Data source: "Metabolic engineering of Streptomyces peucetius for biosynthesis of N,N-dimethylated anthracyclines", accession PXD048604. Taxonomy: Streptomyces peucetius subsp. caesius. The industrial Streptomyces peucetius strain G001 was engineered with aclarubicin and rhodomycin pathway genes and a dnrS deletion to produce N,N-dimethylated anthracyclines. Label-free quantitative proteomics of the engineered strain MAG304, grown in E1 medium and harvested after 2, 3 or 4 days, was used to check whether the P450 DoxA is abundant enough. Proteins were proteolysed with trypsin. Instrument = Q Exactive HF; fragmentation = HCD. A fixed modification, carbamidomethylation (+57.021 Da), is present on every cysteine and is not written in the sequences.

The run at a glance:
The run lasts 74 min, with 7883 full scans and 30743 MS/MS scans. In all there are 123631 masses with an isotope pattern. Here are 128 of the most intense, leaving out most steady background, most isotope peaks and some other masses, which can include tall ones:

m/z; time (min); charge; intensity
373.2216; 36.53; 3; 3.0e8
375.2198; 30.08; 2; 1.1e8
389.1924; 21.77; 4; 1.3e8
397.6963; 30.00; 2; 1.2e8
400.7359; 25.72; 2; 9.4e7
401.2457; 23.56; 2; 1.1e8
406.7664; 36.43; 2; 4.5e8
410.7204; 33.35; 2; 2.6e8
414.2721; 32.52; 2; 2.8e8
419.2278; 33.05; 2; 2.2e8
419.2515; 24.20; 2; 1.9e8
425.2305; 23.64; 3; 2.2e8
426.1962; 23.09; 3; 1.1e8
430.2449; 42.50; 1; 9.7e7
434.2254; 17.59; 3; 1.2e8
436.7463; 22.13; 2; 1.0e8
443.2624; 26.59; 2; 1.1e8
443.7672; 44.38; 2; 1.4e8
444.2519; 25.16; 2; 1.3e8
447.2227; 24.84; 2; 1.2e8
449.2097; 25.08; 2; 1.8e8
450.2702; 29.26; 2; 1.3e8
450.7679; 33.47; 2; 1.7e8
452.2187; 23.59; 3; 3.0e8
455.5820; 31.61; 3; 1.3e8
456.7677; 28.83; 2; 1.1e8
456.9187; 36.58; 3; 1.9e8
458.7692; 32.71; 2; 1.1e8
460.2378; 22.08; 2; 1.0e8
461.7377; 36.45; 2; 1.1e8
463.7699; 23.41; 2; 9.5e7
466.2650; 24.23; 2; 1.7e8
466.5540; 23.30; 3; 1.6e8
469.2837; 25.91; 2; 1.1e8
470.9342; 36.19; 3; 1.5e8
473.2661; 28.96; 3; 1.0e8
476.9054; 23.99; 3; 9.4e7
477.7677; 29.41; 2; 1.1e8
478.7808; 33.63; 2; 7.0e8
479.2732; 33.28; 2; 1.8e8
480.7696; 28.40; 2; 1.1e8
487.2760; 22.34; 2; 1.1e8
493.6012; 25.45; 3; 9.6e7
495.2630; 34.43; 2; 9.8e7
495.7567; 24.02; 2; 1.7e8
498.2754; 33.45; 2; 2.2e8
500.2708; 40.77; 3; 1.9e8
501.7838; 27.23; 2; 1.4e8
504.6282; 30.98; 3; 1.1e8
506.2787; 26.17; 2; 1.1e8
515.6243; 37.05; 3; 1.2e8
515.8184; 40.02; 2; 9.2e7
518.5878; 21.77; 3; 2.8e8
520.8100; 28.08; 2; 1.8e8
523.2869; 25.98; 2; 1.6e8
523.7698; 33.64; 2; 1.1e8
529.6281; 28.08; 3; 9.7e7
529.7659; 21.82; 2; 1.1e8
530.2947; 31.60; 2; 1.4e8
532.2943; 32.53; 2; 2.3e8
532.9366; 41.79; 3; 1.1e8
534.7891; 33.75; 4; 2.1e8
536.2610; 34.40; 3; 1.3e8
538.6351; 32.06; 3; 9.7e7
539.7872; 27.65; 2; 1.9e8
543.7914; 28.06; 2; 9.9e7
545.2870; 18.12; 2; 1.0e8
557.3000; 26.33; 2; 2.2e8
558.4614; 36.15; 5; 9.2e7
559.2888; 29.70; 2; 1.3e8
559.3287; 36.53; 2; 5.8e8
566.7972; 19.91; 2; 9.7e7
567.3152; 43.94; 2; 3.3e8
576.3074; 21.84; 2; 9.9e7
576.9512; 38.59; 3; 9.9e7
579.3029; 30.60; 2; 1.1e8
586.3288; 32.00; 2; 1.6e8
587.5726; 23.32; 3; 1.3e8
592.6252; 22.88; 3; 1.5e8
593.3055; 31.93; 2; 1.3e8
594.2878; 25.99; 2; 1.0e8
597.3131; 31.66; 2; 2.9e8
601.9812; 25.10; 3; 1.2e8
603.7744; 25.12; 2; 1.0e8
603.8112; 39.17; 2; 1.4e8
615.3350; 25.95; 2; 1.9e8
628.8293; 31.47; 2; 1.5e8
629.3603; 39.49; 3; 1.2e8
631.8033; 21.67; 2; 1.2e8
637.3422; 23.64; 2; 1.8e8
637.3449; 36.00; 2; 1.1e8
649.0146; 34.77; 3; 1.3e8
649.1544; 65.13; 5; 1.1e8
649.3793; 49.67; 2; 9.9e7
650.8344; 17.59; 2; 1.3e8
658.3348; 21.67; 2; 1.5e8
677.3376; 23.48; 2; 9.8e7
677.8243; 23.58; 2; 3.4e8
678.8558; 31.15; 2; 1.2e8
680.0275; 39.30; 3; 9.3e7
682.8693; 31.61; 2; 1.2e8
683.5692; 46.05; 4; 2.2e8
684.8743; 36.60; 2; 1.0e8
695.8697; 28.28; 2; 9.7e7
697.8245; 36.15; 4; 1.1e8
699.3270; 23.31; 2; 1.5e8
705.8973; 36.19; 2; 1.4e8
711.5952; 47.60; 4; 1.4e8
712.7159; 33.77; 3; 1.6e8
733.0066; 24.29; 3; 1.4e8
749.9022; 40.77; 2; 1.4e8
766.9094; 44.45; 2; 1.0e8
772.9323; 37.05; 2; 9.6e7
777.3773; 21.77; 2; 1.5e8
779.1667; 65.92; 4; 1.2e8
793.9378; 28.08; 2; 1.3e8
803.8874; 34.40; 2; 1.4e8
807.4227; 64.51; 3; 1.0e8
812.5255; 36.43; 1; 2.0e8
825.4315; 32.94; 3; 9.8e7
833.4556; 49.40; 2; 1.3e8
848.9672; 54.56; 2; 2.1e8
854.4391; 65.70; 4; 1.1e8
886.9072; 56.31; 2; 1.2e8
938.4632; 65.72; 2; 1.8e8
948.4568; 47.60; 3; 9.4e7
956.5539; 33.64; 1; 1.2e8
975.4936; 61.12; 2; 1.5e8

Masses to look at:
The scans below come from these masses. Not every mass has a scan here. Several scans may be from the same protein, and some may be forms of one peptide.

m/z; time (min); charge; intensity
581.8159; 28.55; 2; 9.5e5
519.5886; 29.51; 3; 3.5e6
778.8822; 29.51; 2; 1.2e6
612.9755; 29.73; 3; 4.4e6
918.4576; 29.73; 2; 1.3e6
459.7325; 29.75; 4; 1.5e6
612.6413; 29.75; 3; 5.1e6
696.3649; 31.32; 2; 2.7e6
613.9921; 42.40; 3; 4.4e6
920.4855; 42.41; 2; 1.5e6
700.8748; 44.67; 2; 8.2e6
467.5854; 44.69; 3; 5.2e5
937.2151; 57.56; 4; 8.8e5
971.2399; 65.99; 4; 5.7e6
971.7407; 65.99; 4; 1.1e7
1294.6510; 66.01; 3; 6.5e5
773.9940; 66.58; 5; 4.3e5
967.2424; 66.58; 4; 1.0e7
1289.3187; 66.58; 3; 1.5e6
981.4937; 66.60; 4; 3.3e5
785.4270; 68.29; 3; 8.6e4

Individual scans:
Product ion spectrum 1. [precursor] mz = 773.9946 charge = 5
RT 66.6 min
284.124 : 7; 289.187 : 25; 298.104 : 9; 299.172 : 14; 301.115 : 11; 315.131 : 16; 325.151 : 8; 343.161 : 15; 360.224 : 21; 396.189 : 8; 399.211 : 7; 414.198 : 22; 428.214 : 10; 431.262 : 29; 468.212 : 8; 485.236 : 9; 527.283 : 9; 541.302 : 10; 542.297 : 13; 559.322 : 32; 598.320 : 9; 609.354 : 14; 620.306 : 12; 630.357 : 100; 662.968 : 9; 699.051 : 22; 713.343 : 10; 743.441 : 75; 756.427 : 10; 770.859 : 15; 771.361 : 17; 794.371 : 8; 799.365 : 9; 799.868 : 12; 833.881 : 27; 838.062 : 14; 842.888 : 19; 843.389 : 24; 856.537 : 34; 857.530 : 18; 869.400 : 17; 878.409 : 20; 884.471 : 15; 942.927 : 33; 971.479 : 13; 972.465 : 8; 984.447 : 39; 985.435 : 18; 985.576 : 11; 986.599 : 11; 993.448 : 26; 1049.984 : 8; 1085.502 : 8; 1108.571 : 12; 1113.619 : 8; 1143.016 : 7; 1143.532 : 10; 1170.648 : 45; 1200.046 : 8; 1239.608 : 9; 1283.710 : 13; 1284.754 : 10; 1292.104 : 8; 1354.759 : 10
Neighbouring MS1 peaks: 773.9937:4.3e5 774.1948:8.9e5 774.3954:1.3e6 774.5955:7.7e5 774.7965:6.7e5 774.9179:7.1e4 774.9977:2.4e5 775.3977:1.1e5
Assignment: AGRNPLFQSHMWDGSAETLADNLAIGQELLAQAAAAK
Match probability: 0.99
Fragment ions: y(7)+ at 630.357; y(8)+ at 743.441; y(12)+ at 1170.648; b(18)-H2O++ at 984.447; y(9)+ at 856.537; b(17)++ at 942.927; y(6)+ at 559.322; y(5)+ at 431.262; b(15)-H2O++ at 833.881; b(18)++ at 993.448; y(3)+ at 289.187; b(15)++ 13C at 843.389; int LADN at 414.198; y(4)+ at 360.224; b(16)++ at 878.409; b(15)++ at 842.888; b(13)++ 13C at 771.361; b(16)-H2O++ at 869.400; int GQE at 315.131; b(13)++ at 770.859; int DNL at 343.161; b(8)+ at 884.471; int NLA at 299.172; b(6)+ at 609.354; b(23)+++ at 838.062; y(13)+ at 1283.710; y(6)-NH3+ at 542.297; b(11)++ at 620.306; b(14)++ 13C at 799.868; b(10)+ at 1108.571; int ADN at 301.115; y(10)+ at 985.576; int IGQE at 428.214; b(12)++ at 713.343; y(14)+ at 1354.759; b(7)+ at 756.427; b(11)+ at 1239.608; b(14)++ at 799.365; b(22)++ at 1200.046; y(11)+ at 1113.619; b(20)++ at 1085.502; b(19)++ at 1049.984; b(24)++ at 1292.104; b(4)+ at 399.211; b(21)++ at 1143.016

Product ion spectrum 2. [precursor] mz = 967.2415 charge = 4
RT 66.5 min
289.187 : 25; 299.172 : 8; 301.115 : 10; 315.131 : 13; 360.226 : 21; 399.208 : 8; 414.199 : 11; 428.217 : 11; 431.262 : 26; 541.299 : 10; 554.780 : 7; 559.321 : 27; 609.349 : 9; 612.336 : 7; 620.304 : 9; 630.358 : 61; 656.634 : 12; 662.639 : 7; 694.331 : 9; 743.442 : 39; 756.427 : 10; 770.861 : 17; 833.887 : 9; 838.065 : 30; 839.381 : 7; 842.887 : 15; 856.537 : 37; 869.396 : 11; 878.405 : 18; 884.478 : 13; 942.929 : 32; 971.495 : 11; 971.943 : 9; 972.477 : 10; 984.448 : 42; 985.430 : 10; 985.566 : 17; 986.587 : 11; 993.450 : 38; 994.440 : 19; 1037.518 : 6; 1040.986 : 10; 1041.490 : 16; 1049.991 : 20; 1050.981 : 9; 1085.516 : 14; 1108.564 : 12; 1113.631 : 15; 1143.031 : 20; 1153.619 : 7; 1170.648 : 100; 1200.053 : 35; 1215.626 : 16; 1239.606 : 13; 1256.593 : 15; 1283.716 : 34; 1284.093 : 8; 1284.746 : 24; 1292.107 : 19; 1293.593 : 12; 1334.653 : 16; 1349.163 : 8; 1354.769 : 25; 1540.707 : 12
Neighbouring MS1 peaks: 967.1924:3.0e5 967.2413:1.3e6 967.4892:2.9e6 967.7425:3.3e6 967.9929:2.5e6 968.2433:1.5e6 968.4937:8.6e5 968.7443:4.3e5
The same neutral mass as scan 1, at another charge and at about the same time. Recurring here: scan 1's y(7)+, y(8)+, y(9)+, y(10)+, y(11)+, y(12)+, y(13)+ and y(14)+.
Assignment: AGRNPLFQSHMWDGSAETLADNLAIGQELLAQAAAAK
Match probability: 0.99
Fragment ions: y(12)+ at 1170.648; y(7)+ at 630.358; b(18)-H2O++ at 984.448; y(8)+ at 743.442; b(18)++ at 993.450; y(9)+ at 856.537; b(22)++ at 1200.053; y(13)+ at 1283.716; b(17)++ at 942.929; b(23)+++ at 838.065; y(6)+ at 559.321; y(5)+ at 431.262; y(14)+ at 1354.769; y(3)+ at 289.187; y(4)+ at 360.226; b(21)++ at 1143.031; b(19)++ at 1049.991; b(24)++ at 1292.107; b(16)++ at 878.405; b(13)++ at 770.861; y(10)+ at 985.566; b(19)-NH3++ at 1041.490; b(15)++ at 842.887; y(11)+ at 1113.631; b(23)++ at 1256.593; b(20)++ at 1085.516; b(8)+ at 884.478; b(11)+ at 1239.606; int GQE at 315.131; b(10)+ at 1108.564; b(13)+ at 1540.707; b(9)+ at 971.495; b(16)-H2O++ at 869.396; int IGQE at 428.217; int LADN at 414.199; b(19)-H2O++ at 1040.986; int ADN at 301.115; b(7)+ at 756.427; b(6)+ at 609.349; b(11)++ at 620.304; b(15)-H2O++ at 833.887; b(4)+ at 399.208; int NLA at 299.172; y(12)-NH3+ at 1153.619; b(18)+++ at 662.639; b(10)++ at 554.780; y(30)+++ at 1037.518

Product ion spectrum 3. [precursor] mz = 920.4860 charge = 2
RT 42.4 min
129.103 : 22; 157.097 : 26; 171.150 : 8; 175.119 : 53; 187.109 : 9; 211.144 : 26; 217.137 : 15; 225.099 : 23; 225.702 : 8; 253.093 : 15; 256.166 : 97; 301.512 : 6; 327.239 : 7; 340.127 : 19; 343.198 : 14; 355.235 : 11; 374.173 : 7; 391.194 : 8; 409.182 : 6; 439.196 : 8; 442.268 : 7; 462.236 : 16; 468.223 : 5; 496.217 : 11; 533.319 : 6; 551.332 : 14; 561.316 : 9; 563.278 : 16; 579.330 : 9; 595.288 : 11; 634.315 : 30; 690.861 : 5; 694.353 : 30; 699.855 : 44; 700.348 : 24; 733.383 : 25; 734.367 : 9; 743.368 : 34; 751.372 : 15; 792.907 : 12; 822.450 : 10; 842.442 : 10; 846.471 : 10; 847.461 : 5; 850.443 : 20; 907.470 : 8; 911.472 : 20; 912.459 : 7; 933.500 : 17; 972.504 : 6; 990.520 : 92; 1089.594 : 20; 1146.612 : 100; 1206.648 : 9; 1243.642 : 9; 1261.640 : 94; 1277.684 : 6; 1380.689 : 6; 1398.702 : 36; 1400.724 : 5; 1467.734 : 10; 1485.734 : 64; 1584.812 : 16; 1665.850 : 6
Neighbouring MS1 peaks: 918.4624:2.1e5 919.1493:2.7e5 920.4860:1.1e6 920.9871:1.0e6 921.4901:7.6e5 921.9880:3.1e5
Assignment: GVVVSHDGVGSLVATATDR
Match probability: 0.99
Fragment ions: y(12)+ at 1146.612; b(3)+ at 256.166; y(13)+ at 1261.640; y(10)+ at 990.520; y(15)+ at 1485.734; y(1)+ at 175.119; y(14)++ at 699.855; y(14)+ at 1398.702; y(15)++ at 743.368; b(7)+ at 694.353; y(6)+ at 634.315; b(2)+ at 157.097; y(7)+ at 733.383; int SH at 225.099; a(2)+ at 129.103; precursor-H2O++ at 911.472; y(11)+ at 1089.594; b(9)+ at 850.443; int SHD at 340.127; y(9)+ at 933.500; y(16)+ at 1584.812; y(4)+ at 462.236; y(5)+ at 563.278; int HD at 253.093; b(8)+ at 751.372; int VATA at 343.198; a(6)+ at 551.332; y(16)++ at 792.907; b(4)+ at 355.235; y(17)++ at 842.442; a(9)+ at 822.450; y(15)-H2O+ at 1467.734; y(8)+ at 846.471; b(6)+ at 579.330; b(13)+ at 1206.648; y(13)-H2O+ at 1243.642; y(15)-H2O++ at 734.367; int VS at 187.109; b(6)-H2O+ at 561.316; int VSHD at 439.196; y(3)+ at 391.194; b(10)+ at 907.470; a(4)+ at 327.239; y(3)-NH3+ at 374.173; b(5)+ at 442.268; y(10)-H2O+ at 972.504; b(18)+ at 1665.850; b(14)+ at 1277.684; int HDGV at 409.182; y(14)-H2O+ at 1380.689

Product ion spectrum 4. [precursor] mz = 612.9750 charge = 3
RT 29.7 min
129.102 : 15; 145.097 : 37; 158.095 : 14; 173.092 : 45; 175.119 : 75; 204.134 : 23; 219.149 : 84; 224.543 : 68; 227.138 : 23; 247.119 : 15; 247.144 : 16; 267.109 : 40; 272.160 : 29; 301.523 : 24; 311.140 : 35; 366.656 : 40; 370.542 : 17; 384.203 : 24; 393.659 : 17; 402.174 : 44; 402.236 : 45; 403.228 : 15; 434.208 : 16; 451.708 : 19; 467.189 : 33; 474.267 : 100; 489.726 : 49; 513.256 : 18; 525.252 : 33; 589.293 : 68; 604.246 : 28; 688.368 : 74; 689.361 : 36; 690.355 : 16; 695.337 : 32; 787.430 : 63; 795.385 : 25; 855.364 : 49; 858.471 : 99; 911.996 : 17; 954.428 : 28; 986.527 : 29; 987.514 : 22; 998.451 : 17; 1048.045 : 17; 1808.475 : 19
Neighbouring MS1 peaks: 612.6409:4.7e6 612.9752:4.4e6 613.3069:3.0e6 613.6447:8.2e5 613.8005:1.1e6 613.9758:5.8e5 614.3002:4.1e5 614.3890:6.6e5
Assignment: FVHEAEHQAVVDAVER at M+1
Match probability: 0.99
Fragment ions: y(4)+ at 474.267; y(8)+ at 858.471; a(2)+ at 219.149; y(1)+ at 175.119; y(6)+ at 688.368; y(5)+ at 589.293; y(7)+ at 787.430; b(8)++ at 489.726; int HE at 267.109; int HEAE at 467.189; y(9)+ at 986.527; y(14)++ at 795.385; b(3)+ at 384.203; b(2)+ at 247.144; y(3)+ at 403.228; y(1)-NH3+ at 158.095

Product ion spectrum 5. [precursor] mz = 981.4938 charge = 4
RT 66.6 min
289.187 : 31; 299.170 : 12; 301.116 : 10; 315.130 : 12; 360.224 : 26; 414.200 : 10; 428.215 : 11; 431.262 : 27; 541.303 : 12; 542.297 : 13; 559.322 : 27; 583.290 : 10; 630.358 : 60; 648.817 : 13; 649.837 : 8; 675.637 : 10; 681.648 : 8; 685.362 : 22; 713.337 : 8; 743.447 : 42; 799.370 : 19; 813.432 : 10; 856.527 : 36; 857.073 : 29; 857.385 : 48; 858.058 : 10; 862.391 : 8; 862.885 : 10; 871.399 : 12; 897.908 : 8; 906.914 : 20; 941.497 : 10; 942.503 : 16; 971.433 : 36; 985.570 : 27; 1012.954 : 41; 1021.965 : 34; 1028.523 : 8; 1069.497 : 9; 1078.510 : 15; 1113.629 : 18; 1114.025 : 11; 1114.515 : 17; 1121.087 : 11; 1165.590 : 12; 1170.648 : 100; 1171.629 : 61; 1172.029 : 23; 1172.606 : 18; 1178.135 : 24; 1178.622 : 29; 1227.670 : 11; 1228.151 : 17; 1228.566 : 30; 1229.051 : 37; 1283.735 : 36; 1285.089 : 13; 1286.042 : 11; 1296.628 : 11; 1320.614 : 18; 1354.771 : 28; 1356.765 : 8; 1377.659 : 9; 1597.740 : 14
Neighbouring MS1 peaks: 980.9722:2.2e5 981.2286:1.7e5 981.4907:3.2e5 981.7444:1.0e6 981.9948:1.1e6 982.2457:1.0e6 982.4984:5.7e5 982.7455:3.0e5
Assignment: none found

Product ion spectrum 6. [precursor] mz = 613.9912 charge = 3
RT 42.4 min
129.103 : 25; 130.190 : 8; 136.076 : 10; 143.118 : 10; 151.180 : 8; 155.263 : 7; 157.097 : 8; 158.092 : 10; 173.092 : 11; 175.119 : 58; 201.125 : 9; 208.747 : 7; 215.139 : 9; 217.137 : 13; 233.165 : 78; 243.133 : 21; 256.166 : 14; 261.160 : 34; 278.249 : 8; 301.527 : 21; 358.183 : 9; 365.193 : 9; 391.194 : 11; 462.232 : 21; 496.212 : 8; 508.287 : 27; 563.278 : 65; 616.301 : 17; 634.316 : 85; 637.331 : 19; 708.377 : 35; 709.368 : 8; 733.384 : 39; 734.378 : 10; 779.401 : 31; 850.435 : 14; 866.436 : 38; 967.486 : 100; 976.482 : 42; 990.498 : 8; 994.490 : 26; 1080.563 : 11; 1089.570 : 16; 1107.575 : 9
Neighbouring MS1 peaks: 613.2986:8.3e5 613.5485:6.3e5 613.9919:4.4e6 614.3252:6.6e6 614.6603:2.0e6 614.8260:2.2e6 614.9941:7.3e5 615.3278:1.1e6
Same neutral mass as scan 3, at another charge and at about the same time. Shared peaks include scan 3's b(3)+, b(9)+, y(1)+, y(3)+, y(4)+, y(5)+, y(6)+ and y(7)+.
Assignment: GVVVSHDGVGSLVATATDR
Match probability: 0.99
Fragment ions: y(6)+ at 634.316; y(5)+ at 563.278; y(1)+ at 175.119; b(11)-H2O+ at 976.482; y(7)+ at 733.384; b(11)+ at 994.490; a(2)+ at 129.103; y(4)+ at 462.232; y(6)-H2O+ at 616.301; b(3)+ at 256.166; b(9)+ at 850.435; int AT at 173.092; y(3)+ at 391.194; y(1)-NH3+ at 158.092; b(12)+ at 1107.575; int SL at 201.125; b(2)+ at 157.097

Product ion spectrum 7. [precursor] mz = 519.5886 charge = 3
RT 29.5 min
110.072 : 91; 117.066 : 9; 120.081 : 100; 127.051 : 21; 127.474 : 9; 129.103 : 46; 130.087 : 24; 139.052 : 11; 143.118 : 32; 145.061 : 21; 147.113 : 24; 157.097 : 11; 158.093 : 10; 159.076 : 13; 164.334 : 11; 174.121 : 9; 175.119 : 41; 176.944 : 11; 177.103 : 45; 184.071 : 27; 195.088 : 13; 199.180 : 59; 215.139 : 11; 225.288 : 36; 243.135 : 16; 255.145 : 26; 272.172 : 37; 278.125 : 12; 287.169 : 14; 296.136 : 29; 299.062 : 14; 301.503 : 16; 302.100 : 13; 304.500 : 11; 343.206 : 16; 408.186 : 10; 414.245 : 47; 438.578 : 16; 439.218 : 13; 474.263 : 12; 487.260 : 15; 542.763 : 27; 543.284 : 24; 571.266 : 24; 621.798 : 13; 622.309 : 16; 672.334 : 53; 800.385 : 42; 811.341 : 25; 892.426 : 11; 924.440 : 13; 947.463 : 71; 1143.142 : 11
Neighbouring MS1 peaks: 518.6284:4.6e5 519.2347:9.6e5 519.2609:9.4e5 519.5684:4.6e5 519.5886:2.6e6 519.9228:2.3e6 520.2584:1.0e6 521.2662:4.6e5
Assignment: GSGLTGHFQEEAAPR
Match probability: 0.99
Fragment ions: immonium F at 120.081; immonium H at 110.072; y(8)+ at 947.463; y(6)+ at 672.334; y(4)+ at 414.245; y(7)+ at 800.385; y(1)+ at 175.119; y(2)+ at 272.172; int TGH at 296.136; y(9)++ at 542.763; b(3)-H2O+ at 184.071; y(2)-NH3+ at 255.145; y(10)++ at 571.266; y(5)+ at 543.284; b(2)+ at 145.061; b(2)-H2O+ at 127.051; y(3)+ at 343.206; int TG at 159.076; int GH at 195.088; y(11)++ at 621.798; int TGH-H2O at 278.125; int LT at 215.139; y(1)-NH3+ at 158.093; a(2)+ at 117.066

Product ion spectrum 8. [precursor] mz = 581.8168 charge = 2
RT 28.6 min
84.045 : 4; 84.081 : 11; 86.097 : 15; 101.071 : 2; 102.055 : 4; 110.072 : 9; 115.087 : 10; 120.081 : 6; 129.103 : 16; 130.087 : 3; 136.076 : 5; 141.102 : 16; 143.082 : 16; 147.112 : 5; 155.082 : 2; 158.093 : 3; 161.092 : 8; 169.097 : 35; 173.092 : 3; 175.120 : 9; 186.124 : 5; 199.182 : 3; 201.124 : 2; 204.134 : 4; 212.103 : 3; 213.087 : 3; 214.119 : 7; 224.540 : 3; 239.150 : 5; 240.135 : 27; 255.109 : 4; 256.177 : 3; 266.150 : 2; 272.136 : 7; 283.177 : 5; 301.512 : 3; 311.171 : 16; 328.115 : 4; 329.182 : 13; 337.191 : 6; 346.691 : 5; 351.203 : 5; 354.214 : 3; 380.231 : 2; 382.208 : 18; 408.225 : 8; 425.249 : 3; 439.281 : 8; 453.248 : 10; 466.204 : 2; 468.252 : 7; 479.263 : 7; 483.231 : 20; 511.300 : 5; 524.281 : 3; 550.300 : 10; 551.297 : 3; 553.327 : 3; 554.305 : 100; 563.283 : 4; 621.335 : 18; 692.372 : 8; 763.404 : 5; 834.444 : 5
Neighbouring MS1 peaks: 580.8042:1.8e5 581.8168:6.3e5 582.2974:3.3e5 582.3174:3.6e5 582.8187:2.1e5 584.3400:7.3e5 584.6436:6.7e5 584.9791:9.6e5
Assignment: unassigned

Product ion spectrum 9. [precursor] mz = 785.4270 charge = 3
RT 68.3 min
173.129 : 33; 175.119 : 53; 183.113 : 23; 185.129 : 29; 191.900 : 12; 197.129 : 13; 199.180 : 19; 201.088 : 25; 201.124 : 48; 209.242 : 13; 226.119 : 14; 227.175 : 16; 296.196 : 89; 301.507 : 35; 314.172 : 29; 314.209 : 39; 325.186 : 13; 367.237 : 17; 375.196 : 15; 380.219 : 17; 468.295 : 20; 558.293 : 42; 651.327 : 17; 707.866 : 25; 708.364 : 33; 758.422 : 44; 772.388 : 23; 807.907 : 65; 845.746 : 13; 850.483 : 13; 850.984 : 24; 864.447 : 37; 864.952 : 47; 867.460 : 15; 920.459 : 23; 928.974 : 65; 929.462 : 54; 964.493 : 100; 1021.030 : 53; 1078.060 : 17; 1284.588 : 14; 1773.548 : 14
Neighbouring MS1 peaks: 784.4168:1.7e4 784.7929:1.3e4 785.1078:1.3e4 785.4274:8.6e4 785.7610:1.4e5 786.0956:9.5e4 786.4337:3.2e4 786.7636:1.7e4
Assignment: LSLLAEIAELADEIDVQRAER
Match probability: 0.99
Source protein: ATP synthase epsilon chain (atpC, A0ABY6ICH5)
Fragment ions: y(17)++ at 964.493; b(3)-H2O+ at 296.196; y(14)++ at 807.907; y(16)++ at 928.974; y(1)+ at 175.119; y(18)++ at 1021.030; b(2)+ at 201.124; y(15)++ 13C at 864.952; y(6)+ at 758.422; y(9)++ at 558.293; b(3)+ at 314.209; y(15)++ at 864.447; a(2)+ at 173.129; y(12)++ 13C at 708.364; int LAE at 314.172; int LA at 185.129; int AE at 201.088; y(12)++ at 707.866; y(16)-NH3++ at 920.459; b(2)-H2O+ at 183.113; y(13)++ at 772.388; int LL-CO at 199.180; y(11)++ at 651.327; int LL at 227.175; y(3)+ at 375.196

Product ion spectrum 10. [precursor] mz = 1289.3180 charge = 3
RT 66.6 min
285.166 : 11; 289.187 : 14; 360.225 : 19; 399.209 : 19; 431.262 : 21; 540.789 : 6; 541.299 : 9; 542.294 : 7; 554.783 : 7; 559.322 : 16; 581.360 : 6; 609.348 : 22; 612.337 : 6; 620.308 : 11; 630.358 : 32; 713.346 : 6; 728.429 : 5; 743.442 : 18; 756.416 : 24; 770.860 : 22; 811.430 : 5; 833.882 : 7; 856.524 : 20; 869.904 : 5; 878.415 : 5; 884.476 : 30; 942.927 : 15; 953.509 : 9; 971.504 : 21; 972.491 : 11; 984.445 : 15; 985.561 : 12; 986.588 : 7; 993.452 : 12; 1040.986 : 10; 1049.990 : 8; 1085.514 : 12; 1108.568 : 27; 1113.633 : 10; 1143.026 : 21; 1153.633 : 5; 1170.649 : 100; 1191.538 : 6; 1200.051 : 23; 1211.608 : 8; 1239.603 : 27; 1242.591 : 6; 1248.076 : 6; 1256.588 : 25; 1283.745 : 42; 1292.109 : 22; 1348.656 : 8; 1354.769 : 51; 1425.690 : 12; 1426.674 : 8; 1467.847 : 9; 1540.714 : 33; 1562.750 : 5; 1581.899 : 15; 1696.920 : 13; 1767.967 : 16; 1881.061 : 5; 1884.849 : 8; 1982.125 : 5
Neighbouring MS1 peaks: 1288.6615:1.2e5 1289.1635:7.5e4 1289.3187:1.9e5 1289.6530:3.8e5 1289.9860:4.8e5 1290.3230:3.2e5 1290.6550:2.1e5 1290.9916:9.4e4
Same neutral mass as scan 1, in a different charge state and at about the same time. Recurring here: that scan's y(6)+, y(7)+, y(8)+, y(9)+, y(10)+, y(11)+, y(12)+ and y(14)+.
Assignment: AGRNPLFQSHMWDGSAETLADNLAIGQELLAQAAAAK
Match probability: 0.99
Fragment ions: y(12)+ at 1170.649; y(14)+ at 1354.769; y(13)+ at 1283.745; b(13)+ at 1540.714; y(7)+ at 630.358; b(8)+ at 884.476; b(11)+ at 1239.603; b(10)+ at 1108.568; b(23)++ at 1256.588; b(7)+ at 756.416; b(22)++ at 1200.051; b(6)+ at 609.348; b(24)++ at 1292.109; b(13)++ at 770.860; y(5)+ at 431.262; b(21)++ at 1143.026; b(9)+ at 971.504; y(9)+ at 856.524; b(4)+ at 399.209; y(4)+ at 360.225; y(8)+ at 743.442; y(6)+ at 559.322; y(18)+ at 1767.967; b(18)-H2O++ at 984.445; b(17)++ at 942.927; y(16)+ at 1581.899; y(3)+ at 289.187; y(17)+ at 1696.920; b(18)++ at 993.452; b(20)++ at 1085.514; y(10)+ at 985.561; b(12)+ at 1425.690; b(11)++ at 620.308; b(3)+ at 285.166; b(19)-H2O++ at 1040.986; y(11)+ at 1113.633; b(9)-H2O+ at 953.509; y(15)+ at 1467.847; b(17)+ at 1884.849; b(19)++ at 1049.990; b(25)++ at 1348.656; a(11)+ at 1211.608; b(15)-H2O++ at 833.882; b(10)++ at 554.783; y(6)-NH3+ at 542.294; b(23)-NH3++ at 1248.076; b(22)-NH3++ at 1191.538; b(12)++ at 713.346; y(19)+ at 1881.061; b(16)-NH3++ at 869.904; y(12)-NH3+ at 1153.633; b(16)++ at 878.415

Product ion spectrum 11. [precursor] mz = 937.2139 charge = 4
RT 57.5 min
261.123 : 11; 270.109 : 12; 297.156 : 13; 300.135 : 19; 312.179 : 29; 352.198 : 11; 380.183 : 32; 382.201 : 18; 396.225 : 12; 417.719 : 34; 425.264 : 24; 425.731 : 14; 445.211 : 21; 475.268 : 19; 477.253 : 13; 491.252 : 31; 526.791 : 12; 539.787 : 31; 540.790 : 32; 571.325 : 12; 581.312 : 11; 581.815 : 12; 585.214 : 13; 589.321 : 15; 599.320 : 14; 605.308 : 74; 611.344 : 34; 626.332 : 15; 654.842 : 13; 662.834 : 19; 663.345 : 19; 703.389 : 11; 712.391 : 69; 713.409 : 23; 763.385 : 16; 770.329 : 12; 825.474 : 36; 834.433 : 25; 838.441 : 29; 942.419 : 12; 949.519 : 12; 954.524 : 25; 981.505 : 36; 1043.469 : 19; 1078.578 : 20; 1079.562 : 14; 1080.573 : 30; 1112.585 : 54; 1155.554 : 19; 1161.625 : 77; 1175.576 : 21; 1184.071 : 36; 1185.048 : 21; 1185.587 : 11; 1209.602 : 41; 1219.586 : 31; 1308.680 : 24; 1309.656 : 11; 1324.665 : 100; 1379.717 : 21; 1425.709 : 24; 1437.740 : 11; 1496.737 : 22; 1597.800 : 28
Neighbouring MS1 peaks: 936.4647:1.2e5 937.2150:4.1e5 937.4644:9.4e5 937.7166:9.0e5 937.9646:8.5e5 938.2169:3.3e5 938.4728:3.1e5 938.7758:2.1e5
Assignment: MPAGAVVHAFVEVAGPDDEQKTATPDGTEITWLHR
Match probability: 0.99
Fragment ions: y(11)+ at 1324.665; b(12)++ at 605.308; y(5)+ at 712.391; y(9)+ at 1112.585; b(12)+ at 1209.602; y(6)+ at 825.474; y(21)++ at 1184.071; b(10)+ at 981.505; b(9)++ at 417.719; y(4)+ at 611.344; b(11)++ at 540.790; b(10)++ at 491.252; y(22)++ at 1219.586; b(11)+ at 1080.573; y(2)+ at 312.179; y(14)+ at 1597.800; b(9)+ at 834.433; y(7)+ at 954.524; y(12)+ at 1425.709; y(3)+ at 425.264; b(13)+ at 1308.680; y(13)+ at 1496.737; b(14)+ at 1379.717; y(11)++ at 662.834; b(3)+ at 300.135; y(20)++ at 1155.554; b(8)++ at 382.201; b(8)+ at 763.385; b(7)+ at 626.332; int PAGA at 297.156; b(13)++ at 654.842; int PDDEQ at 585.214; int PAGAV at 396.225; int GPD at 270.109

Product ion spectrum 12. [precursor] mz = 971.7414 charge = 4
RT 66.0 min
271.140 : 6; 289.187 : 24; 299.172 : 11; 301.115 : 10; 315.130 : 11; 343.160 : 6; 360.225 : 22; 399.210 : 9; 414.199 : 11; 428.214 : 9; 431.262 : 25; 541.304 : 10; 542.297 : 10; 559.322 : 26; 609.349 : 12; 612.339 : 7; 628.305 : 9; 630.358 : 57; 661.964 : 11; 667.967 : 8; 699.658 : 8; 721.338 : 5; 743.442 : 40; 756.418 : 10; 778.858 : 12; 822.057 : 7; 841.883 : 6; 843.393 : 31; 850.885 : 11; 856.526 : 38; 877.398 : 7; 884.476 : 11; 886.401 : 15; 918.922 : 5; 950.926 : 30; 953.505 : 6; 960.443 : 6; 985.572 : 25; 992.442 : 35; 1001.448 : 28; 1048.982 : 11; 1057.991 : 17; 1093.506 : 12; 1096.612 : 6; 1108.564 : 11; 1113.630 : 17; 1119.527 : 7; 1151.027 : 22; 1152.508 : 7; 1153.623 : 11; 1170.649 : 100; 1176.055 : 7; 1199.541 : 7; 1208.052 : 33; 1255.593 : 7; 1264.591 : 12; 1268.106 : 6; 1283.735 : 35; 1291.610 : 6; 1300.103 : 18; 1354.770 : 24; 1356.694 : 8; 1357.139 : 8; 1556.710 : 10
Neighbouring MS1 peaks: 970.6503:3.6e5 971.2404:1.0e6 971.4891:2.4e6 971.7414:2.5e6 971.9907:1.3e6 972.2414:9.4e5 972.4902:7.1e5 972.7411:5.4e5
Assignment: AGRNPLFQSHM[+15.9949]WDGSAETLADNLAIGQELLAQAAAAK at M+2
Match probability: 0.99
Fragment ions: y(12)+ at 1170.649; y(7)+ at 630.358; y(8)+ at 743.442; y(9)+ at 856.526; y(13)+ at 1283.735; b(18)-H2O++ at 992.442; b(22)++ at 1208.052; b(23)+++ at 843.393; b(17)++ at 950.926; b(18)++ at 1001.448; y(6)+ at 559.322; y(10)+ at 985.572; y(5)+ at 431.262; y(3)+ at 289.187; y(14)+ at 1354.770; y(4)+ at 360.225; b(21)++ at 1151.027; b(24)++ at 1300.103; b(19)++ at 1057.991; y(11)+ at 1113.630; b(16)++ at 886.401; b(20)++ at 1093.506; b(13)++ at 778.858; b(6)+ at 609.349; b(23)++ at 1264.591; b(19)-H2O++ at 1048.982; int GQE at 315.130; y(12)-NH3+ at 1153.623; b(8)+ at 884.476; b(10)+ at 1108.564; b(15)++ at 850.885; int LADN at 414.199; int NLA at 299.172; b(7)+ at 756.418; int ADN at 301.115; y(6)-NH3+ at 542.297; b(13)+ at 1556.710; int IGQE at 428.214; b(4)+ at 399.210; b(11)++ at 628.305; b(18)+++ at 667.967; b(11)+ at 1255.593; b(22)-NH3++ at 1199.541; b(16)-H2O++ at 877.398; b(15)-H2O++ at 841.883; int DNL at 343.160; b(9)-H2O+ at 953.505; int AQA at 271.140; y(11)-NH3+ at 1096.612; b(12)++ at 721.338

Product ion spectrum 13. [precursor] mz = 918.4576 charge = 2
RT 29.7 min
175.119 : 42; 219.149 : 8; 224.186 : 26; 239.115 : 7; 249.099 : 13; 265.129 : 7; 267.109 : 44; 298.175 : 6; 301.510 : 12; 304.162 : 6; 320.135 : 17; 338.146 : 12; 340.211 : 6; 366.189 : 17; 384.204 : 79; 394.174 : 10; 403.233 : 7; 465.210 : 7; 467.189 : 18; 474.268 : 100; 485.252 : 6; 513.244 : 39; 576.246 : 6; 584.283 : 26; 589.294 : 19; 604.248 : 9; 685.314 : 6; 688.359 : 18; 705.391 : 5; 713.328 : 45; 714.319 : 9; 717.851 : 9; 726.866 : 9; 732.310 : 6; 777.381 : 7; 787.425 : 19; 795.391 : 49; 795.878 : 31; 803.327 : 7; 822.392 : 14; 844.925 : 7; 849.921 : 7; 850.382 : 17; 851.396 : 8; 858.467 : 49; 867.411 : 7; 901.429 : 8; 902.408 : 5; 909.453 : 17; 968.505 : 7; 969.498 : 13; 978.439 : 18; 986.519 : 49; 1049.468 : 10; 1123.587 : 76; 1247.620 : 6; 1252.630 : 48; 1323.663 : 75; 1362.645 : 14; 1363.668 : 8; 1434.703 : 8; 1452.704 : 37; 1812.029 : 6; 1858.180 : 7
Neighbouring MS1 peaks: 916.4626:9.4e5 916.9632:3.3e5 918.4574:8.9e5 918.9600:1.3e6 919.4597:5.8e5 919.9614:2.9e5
Assignment: FVHEAEHQAVVDAVER
Match probability: 0.99
Fragment ions: y(4)+ at 474.268; b(3)+ at 384.204; y(10)+ at 1123.587; y(12)+ at 1323.663; y(8)+ at 858.467; y(14)++ at 795.391; y(9)+ at 986.519; y(11)+ at 1252.630; b(6)+ at 713.328; int HE at 267.109; y(1)+ at 175.119; b(4)+ at 513.244; y(13)+ at 1452.704; b(5)+ at 584.283; y(5)+ at 589.294; y(7)+ at 787.425; y(6)+ at 688.359; int HEAE at 467.189; b(8)+ at 978.439; int HEA-H2O at 320.135; precursor-H2O++ at 909.453; b(7)+ at 850.382; b(3)-H2O+ at 366.189; b(12)+ at 1362.645; b(15)-H2O++ at 822.392; y(9)-NH3+ at 969.498; int HE-H2O at 249.099; int HEA at 338.146; b(9)+ at 1049.468; y(13)++ at 726.866; y(13)-H2O++ at 717.851; a(2)+ at 219.149; y(13)-H2O+ at 1434.703; y(3)+ at 403.233; y(9)-H2O+ at 968.505; y(15)++ at 844.925; int HE-CO at 239.115; b(11)+ at 1247.620; y(2)+ at 304.162; y(9)-NH3++ at 485.252

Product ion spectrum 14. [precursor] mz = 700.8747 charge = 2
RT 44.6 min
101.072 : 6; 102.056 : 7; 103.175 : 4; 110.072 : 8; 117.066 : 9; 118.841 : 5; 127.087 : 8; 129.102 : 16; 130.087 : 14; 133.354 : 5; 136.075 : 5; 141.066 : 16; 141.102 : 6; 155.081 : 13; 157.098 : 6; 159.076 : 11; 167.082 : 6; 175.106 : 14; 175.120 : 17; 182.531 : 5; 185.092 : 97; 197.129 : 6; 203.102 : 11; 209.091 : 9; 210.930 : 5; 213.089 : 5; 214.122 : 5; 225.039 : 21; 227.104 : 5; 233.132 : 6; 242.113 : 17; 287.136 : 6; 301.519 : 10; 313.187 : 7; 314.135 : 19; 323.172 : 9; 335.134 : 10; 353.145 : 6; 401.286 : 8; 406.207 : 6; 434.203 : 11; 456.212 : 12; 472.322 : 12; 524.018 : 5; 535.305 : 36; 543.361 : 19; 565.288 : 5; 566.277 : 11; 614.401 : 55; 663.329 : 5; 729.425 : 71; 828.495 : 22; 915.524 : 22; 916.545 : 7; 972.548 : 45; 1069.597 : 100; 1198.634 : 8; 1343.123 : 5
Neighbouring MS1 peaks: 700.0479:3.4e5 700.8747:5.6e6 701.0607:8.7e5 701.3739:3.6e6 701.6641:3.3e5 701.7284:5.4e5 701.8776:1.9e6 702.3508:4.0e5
Assignment: TTEPGSVDAAALLR
Match probability: 0.99
Fragment ions: y(11)+ at 1069.597; b(2)-H2O+ at 185.092; y(7)+ at 729.425; y(6)+ at 614.401; y(10)+ at 972.548; y(11)++ at 535.305; y(8)+ at 828.495; y(9)+ at 915.524; b(3)-H2O+ at 314.135; y(5)+ at 543.361; y(1)+ at 175.120; int PGS at 242.113; a(2)+ at 175.106; int PG at 155.081; int PGSVD at 456.212; y(4)+ at 472.322; b(2)+ at 203.102; int EP-H2O at 209.091; int PG-CO at 127.087; y(3)+ at 401.286; y(12)+ at 1198.634; immonium E at 102.056; int EP at 227.104

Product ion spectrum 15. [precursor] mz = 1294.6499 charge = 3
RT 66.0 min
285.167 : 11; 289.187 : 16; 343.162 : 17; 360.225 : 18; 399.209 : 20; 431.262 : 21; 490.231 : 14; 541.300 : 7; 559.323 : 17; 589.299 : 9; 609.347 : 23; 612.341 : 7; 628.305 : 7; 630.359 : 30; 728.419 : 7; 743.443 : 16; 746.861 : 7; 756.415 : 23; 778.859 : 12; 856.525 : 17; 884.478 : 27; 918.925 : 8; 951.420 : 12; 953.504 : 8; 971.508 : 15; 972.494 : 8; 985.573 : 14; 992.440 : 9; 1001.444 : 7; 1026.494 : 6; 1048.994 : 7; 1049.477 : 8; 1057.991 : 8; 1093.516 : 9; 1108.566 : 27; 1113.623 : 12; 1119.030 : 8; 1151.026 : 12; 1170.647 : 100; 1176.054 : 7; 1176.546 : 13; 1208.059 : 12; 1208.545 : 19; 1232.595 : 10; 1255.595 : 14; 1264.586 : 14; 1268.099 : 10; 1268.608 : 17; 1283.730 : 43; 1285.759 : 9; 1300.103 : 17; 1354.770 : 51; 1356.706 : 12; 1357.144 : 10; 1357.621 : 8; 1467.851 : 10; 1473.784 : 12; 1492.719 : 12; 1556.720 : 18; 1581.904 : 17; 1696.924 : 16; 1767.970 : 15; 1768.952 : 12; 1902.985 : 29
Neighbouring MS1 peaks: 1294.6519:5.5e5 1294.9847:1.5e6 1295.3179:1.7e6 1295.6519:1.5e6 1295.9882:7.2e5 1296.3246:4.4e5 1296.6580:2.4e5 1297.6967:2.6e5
Against scan 2, this peptide measures about 15.99 Da heavier. Recurring here: scan 2's y(7)+, y(8)+, y(9)+, y(10)+, y(11)+, y(12)+, y(13)+ and y(14)+. Moved by the same mass, divided by the ion's charge: scan 2's b(11)+ to 1255.595, b(11)++ to 628.305, b(13)+ to 1556.720, b(13)++ to 778.859, b(18)++ to 1001.444.
Assignment: AGRNPLFQSHM[+15.9949]WDGSAETLADNLAIGQELLAQAAAAK
Match probability: 0.99
Fragment ions: y(12)+ at 1170.647; y(14)+ at 1354.770; y(13)+ at 1283.730; y(7)+ at 630.359; b(8)+ at 884.478; b(10)+ at 1108.566; b(6)+ at 609.347; b(7)+ at 756.415; y(5)+ at 431.262; b(4)+ at 399.209; y(4)+ at 360.225; b(13)+ at 1556.720; y(9)+ at 856.525; y(16)+ at 1581.904; y(6)+ at 559.323; int DNL at 343.162; b(24)++ at 1300.103; y(3)+ at 289.187; y(17)+ at 1696.924; y(8)+ at 743.443; b(9)+ at 971.508; y(18)+ at 1767.970; y(10)+ at 985.573; b(11)+ at 1255.595; b(23)++ at 1264.586; b(13)++ at 778.859; b(13)-CH4SO+ at 1492.719; y(11)+ at 1113.623; b(22)++ at 1208.059; b(21)++ at 1151.026; b(3)+ at 285.167; y(15)+ at 1467.851; b(20)++ at 1093.516; b(18)-H2O++ at 992.440; b(9)-H2O+ at 953.504; b(19)-NH3++ at 1049.477; b(19)++ at 1057.991; b(11)++ at 628.305; b(18)++ at 1001.444; b(19)-H2O++ at 1048.994; a(7)+ at 728.419

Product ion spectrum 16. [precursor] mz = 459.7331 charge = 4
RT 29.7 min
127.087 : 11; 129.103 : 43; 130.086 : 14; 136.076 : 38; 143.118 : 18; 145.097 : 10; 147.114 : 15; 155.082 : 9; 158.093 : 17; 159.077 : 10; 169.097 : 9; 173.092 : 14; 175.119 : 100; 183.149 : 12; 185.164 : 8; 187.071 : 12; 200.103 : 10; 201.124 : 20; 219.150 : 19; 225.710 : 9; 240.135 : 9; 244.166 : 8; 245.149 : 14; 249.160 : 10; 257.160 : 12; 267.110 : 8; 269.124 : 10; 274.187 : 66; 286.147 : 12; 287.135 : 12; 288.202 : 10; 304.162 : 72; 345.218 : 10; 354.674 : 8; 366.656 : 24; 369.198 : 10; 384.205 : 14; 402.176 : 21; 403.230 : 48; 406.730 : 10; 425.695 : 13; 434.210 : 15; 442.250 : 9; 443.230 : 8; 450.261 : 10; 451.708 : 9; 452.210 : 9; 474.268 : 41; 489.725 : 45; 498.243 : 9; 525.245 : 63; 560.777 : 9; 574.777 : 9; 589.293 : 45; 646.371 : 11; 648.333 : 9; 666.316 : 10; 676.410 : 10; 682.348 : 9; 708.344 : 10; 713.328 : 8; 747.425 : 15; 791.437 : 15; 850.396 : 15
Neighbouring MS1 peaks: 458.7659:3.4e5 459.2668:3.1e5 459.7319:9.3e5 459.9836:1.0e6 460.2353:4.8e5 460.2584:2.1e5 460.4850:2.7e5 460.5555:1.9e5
The same neutral mass as scan 13, in a different charge state and at about the same time. Shared peaks include that scan's b(3)+, b(6)+, b(7)+, y(1)+, y(2)+, y(3)+, y(4)+ and y(5)+.
Assignment: FVHEAEHQAVVDAVER
Match probability: 0.99
Fragment ions: y(1)+ at 175.119; y(2)+ at 304.162; b(9)++ at 525.245; y(3)+ at 403.230; b(8)++ at 489.725; y(5)+ at 589.293; y(4)+ at 474.268; a(2)+ at 219.150; y(1)-NH3+ at 158.093; b(7)+ at 850.396; b(3)+ at 384.205; b(7)++ at 425.695; int DA at 187.071; y(2)-NH3+ at 287.135; int DA-CO at 159.077; b(13)-H2O++ at 708.344; int QA at 200.103; b(10)++ at 574.777; int HE at 267.110; b(6)+ at 713.328

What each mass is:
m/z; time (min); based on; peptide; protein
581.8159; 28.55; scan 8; no label; -
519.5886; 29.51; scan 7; GSGLTGHFQEEAAPR; -
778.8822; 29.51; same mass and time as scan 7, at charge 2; GSGLTGHFQEEAAPR; -
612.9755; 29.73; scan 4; FVHEAEHQAVVDAVER at M+1; -
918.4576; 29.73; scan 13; FVHEAEHQAVVDAVER; -
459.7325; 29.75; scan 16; FVHEAEHQAVVDAVER; -
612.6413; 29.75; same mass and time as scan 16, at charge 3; FVHEAEHQAVVDAVER; -
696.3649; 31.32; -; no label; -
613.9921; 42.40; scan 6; GVVVSHDGVGSLVATATDR; -
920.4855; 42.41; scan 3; GVVVSHDGVGSLVATATDR; -
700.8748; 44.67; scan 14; TTEPGSVDAAALLR; -
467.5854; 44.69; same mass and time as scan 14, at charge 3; TTEPGSVDAAALLR; -
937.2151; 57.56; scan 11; MPAGAVVHAFVEVAGPDDEQKTATPDGTEITWLHR; -
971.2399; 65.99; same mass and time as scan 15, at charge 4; AGRNPLFQSHM[+15.9949]WDGSAETLADNLAIGQELLAQAAAAK; -
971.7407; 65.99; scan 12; AGRNPLFQSHM[+15.9949]WDGSAETLADNLAIGQELLAQAAAAK at M+2; -
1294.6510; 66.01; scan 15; AGRNPLFQSHM[+15.9949]WDGSAETLADNLAIGQELLAQAAAAK; -
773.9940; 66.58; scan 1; AGRNPLFQSHMWDGSAETLADNLAIGQELLAQAAAAK; -
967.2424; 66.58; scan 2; AGRNPLFQSHMWDGSAETLADNLAIGQELLAQAAAAK; -
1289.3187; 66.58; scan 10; AGRNPLFQSHMWDGSAETLADNLAIGQELLAQAAAAK; -
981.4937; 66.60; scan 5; no label; -
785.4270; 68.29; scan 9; LSLLAEIAELADEIDVQRAER; atpC